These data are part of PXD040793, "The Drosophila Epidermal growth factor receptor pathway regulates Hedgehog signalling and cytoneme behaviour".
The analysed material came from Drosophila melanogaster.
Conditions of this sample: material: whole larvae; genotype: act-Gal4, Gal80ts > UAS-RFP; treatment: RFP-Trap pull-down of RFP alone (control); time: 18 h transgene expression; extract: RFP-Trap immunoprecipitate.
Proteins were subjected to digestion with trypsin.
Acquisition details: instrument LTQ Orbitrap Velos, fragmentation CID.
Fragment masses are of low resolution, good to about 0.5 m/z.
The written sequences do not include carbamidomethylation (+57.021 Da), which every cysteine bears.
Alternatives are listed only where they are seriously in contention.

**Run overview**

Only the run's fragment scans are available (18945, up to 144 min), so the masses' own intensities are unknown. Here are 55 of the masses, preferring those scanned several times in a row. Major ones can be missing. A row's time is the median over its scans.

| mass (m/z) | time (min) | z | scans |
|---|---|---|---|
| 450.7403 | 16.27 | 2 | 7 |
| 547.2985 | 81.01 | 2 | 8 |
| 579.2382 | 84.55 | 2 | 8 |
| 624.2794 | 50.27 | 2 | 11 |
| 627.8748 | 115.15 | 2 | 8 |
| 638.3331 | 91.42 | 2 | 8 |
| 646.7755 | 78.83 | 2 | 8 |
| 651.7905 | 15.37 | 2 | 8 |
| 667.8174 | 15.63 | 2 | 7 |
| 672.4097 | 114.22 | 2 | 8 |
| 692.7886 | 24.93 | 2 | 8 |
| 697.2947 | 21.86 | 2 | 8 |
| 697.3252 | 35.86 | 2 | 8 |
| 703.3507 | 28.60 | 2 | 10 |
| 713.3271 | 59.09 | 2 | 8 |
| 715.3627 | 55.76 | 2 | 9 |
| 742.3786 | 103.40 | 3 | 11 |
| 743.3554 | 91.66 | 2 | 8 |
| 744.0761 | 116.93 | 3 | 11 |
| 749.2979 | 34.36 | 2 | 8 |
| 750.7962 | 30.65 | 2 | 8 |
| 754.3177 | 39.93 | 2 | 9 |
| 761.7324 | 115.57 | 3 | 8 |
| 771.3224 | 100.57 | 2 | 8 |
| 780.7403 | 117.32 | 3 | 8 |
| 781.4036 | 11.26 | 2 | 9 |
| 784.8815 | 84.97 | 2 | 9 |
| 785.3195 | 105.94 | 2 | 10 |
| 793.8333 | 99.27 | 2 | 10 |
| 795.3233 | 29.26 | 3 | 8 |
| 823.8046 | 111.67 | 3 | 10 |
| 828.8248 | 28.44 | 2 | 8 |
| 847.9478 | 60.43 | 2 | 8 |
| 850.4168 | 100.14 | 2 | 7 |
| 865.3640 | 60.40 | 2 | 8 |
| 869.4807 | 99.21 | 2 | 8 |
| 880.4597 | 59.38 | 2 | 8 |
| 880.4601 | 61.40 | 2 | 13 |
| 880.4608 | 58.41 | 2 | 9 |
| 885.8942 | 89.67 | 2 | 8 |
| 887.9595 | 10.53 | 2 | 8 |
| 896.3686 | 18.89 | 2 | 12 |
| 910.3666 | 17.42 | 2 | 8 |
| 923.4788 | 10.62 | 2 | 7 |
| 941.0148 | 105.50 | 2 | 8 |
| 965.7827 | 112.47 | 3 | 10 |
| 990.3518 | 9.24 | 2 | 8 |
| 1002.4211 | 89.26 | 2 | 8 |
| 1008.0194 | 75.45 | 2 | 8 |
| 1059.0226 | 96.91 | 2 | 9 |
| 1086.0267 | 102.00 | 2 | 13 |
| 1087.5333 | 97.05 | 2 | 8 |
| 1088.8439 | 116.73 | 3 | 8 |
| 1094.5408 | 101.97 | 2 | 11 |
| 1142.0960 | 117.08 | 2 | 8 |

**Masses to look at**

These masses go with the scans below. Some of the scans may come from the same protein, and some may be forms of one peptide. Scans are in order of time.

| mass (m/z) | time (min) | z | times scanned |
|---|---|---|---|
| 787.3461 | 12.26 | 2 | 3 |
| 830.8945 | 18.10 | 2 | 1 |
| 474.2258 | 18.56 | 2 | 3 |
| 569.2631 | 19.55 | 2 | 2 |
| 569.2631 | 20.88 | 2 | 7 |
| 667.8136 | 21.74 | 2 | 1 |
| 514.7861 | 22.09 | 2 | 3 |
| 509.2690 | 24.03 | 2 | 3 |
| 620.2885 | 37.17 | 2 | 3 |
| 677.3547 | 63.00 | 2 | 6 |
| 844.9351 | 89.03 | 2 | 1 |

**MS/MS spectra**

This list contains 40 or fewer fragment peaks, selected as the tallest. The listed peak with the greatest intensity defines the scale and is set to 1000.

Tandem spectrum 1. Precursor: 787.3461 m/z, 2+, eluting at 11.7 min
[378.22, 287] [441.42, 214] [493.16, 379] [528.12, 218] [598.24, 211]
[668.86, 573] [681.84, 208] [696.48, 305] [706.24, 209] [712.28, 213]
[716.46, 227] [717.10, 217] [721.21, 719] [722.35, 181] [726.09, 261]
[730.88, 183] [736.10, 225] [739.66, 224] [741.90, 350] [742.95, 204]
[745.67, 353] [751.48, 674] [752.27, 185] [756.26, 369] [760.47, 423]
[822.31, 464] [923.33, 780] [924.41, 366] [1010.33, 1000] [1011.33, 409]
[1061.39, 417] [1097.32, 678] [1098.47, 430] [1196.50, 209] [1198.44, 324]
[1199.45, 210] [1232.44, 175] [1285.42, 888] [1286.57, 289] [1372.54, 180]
First choice: NSSSTSSTTDLDSGSK, firm
Peak labels: 1010.33 -> y10 | 1285.42 -> y13 | 923.33 -> y9 | 721.21 -> y7 | 1097.32 -> y11 | 822.31 -> y8 | 1098.47 -> y11 iso1 | 1011.33 -> y10 iso1 | 493.16 -> y5 | 924.41 -> y9 iso1 | 1198.44 -> y12 | 1286.57 -> y13 iso1 | 378.22 -> y4 | 1199.45 -> y12 iso1 | 1196.50 -> b12 | 722.35 -> y7 iso1 | 1372.54 -> y14

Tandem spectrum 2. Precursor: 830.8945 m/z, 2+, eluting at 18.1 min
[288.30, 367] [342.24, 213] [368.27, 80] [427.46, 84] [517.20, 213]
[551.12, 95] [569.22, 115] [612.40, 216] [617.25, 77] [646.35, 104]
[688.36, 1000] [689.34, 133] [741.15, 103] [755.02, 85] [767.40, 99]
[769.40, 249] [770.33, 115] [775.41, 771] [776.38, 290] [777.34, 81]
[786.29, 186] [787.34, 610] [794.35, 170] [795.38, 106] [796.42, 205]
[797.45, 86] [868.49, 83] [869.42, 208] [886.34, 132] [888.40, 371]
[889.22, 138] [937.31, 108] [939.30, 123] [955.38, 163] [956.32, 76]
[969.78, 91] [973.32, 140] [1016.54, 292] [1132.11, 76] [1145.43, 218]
First choice: SGADGQEQLSPTSQQK, good
Peak labels: 688.36 -> y6 | 775.41 -> y7 | 787.34 -> y15²⁺ | 888.40 -> y8 | 1016.54 -> y9 | 776.38 -> y7 iso1 | 1145.43 -> y10 | 869.42 -> b9-NH3 | 955.38 -> b10-H2O | 973.32 -> b10 | 889.22 -> y8 iso1 | 689.34 -> y6 iso1 | 886.34 -> b9 | 617.25 -> a7

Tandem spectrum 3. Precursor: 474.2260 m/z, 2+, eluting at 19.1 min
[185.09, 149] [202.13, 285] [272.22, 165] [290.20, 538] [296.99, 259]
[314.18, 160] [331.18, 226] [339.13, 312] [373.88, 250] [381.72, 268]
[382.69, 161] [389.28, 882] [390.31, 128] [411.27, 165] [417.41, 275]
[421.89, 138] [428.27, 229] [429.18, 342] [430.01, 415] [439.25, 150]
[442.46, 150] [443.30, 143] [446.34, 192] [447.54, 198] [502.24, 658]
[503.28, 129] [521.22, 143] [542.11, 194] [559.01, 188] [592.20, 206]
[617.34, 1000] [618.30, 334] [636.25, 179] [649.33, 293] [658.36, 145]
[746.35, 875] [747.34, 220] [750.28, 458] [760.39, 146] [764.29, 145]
First choice: SNEDLVDR, firm
Peak labels: 617.34 -> y5 | 389.28 -> y3 | 746.35 -> y6 | 502.24 -> y4 | 290.20 -> y2 | 429.18 -> b4-NH3 | 618.30 -> y5 iso1 | 202.13 -> b2 | 373.88 -> y6²⁺ | 428.27 -> b4-H2O | 331.18 -> b3 | 747.34 -> y6 iso1 | 446.34 -> b4 | 272.22 -> y2-H2O | 314.18 -> b3-NH3 | 185.09 -> b2-NH3 | 658.36 -> b6 | 503.28 -> y4 iso1 | 390.31 -> y3 iso1

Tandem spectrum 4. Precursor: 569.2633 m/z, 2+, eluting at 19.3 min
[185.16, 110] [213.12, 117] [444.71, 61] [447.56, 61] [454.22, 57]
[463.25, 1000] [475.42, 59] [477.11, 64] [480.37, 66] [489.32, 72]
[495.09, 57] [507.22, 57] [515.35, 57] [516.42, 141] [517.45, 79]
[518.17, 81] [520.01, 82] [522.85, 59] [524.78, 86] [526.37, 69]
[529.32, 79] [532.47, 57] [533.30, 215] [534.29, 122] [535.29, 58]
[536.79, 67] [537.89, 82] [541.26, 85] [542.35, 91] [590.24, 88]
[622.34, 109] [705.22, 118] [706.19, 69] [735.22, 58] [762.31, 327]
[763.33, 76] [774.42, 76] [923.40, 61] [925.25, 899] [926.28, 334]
First choice: VIYGDDENGR, firm
Peak labels: 463.25 -> y8²⁺ | 925.25 -> y8 | 926.28 -> y8 iso1 | 762.31 -> y7 | 705.22 -> y6 | 213.12 -> b2 | 185.16 -> a2 | 590.24 -> y5 | 520.01 -> y9²⁺ | 763.33 -> y7 iso1 | 774.42 -> b7-H2O | 706.19 -> y6 iso1

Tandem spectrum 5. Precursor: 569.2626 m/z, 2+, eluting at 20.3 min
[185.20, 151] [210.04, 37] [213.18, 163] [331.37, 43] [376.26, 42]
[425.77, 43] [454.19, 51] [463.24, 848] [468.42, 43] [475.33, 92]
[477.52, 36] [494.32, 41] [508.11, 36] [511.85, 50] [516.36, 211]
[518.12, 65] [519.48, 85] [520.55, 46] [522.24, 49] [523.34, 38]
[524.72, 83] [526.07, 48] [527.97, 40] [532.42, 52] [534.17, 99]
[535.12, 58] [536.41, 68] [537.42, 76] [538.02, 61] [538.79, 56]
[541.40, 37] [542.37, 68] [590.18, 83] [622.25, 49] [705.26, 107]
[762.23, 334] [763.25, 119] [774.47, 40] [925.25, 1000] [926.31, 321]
Same precursor as scan 4. Shared peaks include that scan's b2, y5, y6, y7, y8 and y8²⁺.
First choice: VIYGDDENGR, firm
Peak labels: 925.25 -> y8 | 463.24 -> y8²⁺ | 762.23 -> y7 | 926.31 -> y8 iso1 | 213.18 -> b2 | 185.20 -> a2 | 763.25 -> y7 iso1 | 705.26 -> y6 | 475.33 -> y4 | 590.18 -> y5 | 376.26 -> b3

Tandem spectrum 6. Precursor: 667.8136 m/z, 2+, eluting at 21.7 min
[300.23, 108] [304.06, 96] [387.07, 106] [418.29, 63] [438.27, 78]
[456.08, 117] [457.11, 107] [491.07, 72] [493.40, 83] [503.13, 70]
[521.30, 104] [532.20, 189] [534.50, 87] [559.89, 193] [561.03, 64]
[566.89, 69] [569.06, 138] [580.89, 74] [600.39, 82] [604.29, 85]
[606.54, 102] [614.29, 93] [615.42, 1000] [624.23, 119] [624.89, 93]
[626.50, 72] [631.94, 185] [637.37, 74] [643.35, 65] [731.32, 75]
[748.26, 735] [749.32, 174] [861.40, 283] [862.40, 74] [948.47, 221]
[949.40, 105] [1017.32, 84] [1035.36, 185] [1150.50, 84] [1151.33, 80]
First choice: SPDSSLSENGSVR, firm
Peak labels: 615.42 -> y12-H2O²⁺ | 748.26 -> y7 | 861.40 -> y8 | 948.47 -> y9 | 532.20 -> y5 | 1035.36 -> y10 | 749.32 -> y7 iso1 | 624.23 -> y12²⁺ | 456.08 -> b5-H2O | 300.23 -> b3 | 387.07 -> b4 | 949.40 -> y9 iso1 | 1150.50 -> y11 | 731.32 -> y7-NH3 | 862.40 -> y8 iso1 | 566.89 -> y11-H2O²⁺ | 643.35 -> y6-H2O | 418.29 -> y4

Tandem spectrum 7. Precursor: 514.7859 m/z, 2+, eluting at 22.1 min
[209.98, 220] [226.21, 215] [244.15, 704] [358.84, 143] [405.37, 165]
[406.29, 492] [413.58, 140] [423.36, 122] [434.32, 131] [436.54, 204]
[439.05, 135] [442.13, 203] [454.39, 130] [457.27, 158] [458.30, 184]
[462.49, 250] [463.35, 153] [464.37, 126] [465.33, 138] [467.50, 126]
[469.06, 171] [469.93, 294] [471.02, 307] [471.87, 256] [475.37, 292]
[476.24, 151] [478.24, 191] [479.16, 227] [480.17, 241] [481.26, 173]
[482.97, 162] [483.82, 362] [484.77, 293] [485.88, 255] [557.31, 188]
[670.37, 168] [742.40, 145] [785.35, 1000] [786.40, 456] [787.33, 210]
First choice: DKDIVVDPK, firm
Peak labels: 785.35 -> y7 or b7 | 244.15 -> y2 or b2 | 226.21 -> y2-H2O or b2-H2O | 557.31 -> y5 | 458.30 -> y4 | 670.37 -> y6 or b6 | 457.27 -> y8²⁺

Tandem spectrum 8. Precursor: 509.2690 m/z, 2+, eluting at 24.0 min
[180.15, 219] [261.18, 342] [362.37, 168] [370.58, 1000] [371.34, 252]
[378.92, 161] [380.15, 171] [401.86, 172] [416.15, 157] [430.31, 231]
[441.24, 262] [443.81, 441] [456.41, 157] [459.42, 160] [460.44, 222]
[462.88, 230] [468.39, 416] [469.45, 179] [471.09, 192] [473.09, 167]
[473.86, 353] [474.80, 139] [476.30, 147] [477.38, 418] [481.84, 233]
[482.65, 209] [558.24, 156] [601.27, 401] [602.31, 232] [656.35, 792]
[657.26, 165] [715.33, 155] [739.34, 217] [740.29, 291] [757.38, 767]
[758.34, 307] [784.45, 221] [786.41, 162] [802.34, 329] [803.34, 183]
First choice: LM[Oxidation]TPEPVSK, firm
Peak labels: 656.35 -> y6 | 757.38 -> y7 | 261.18 -> b2 | 758.34 -> y7 iso1 | 441.24 -> b4-H2O | 430.31 -> y4 | 784.45 -> b7 | 657.26 -> y6 iso1

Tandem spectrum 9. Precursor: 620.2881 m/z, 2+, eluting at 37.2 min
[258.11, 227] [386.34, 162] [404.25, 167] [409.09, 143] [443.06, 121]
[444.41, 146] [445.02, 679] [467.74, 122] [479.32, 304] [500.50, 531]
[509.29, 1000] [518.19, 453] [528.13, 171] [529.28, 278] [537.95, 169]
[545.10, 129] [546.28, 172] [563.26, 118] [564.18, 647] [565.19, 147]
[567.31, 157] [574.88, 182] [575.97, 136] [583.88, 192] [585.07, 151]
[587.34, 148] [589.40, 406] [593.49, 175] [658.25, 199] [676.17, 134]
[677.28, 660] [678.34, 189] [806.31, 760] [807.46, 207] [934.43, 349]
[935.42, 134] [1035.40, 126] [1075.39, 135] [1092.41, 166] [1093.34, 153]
First choice: FGTQELCEQK, firm
Peak labels: 806.31 -> y6 | 677.28 -> y5 | 564.18 -> y4 | 518.19 -> y8²⁺ | 934.43 -> y7 | 258.11 -> y2-NH3 | 807.46 -> y6 iso1 | 658.25 -> b6-H2O | 678.34 -> y5 iso1 | 404.25 -> y3 | 1092.41 -> y9 | 565.19 -> y4 iso1 | 1075.39 -> b9-H2O or y9-NH3 | 676.17 -> b6 | 935.42 -> y7 iso1 | 545.10 -> b5-H2O | 1035.40 -> y8 | 467.74 -> y7²⁺ | 563.26 -> b5

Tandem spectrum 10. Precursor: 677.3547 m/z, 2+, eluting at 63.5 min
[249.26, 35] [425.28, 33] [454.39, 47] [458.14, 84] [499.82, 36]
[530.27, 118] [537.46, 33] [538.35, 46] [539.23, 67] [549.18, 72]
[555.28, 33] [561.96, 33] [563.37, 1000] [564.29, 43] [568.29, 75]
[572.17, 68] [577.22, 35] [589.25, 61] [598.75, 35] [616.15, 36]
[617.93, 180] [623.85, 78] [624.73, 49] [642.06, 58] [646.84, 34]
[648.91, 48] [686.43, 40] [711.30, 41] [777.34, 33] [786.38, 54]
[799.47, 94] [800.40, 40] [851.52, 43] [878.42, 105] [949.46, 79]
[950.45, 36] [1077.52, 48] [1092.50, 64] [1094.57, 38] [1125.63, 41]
First choice: VEPELITNPEGR, good
Peak labels: 563.37 -> y10²⁺ | 878.42 -> b8-H2O | 458.14 -> y4 | 568.29 -> b5 | 572.17 -> y5 | 786.38 -> y7 | 1125.63 -> y10 | 1094.57 -> a10 | 555.28 -> y5-NH3

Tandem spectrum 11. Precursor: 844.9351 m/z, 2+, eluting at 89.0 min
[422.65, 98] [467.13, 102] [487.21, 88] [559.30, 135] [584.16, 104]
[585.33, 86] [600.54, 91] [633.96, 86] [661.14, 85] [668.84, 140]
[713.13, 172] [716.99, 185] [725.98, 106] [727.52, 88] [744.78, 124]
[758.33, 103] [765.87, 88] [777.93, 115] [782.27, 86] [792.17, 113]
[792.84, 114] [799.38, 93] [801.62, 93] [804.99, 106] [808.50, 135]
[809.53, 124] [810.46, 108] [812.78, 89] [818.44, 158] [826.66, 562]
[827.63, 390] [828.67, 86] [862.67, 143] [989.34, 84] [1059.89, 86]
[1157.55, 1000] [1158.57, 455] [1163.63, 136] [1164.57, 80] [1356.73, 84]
First choice: TESDVPLETLNITEK, tentative
Peak labels: 1157.55 -> y10 | 1158.57 -> y10 iso1 | 818.44 -> y7

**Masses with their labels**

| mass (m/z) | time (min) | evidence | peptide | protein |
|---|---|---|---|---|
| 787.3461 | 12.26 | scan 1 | NSSSTSSTTDLDSGSK | sno |
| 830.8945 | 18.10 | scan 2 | SGADGQEQLSPTSQQK | cora |
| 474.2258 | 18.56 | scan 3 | SNEDLVDR | Hem |
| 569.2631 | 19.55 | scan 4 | VIYGDDENGR | Slik |
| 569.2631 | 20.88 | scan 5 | VIYGDDENGR | Slik |
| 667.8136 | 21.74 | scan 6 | SPDSSLSENGSVR | Slik |
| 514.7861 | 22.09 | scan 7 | DKDIVVDPK | cora |
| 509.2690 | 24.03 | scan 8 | LM[Oxidation]TPEPVSK | cora |
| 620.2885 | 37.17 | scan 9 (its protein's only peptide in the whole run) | FGTQELCEQK | IM33 (rests on one peptide) |
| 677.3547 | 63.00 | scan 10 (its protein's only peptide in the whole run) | VEPELITNPEGR | FI02859p (B5RIJ4) (rests on one peptide) |
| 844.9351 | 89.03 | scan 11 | TESDVPLETLNITEK (uncertain) | sno, if the peptide is right |

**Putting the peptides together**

- Scans 2, 7 and 8: 3 peptides of Protein 4.1 homolog (cora, Q9V8R9). These scans cover residues 312-320, 588-603 and 1117-1125 of its 1698 residues.
- Scans 4, 5 and 6: 2 peptides of Sterile20-like kinase, isoform B (Slik, Q9W179). These scans cover residues 781-793 and 916-925 of its 1703 residues.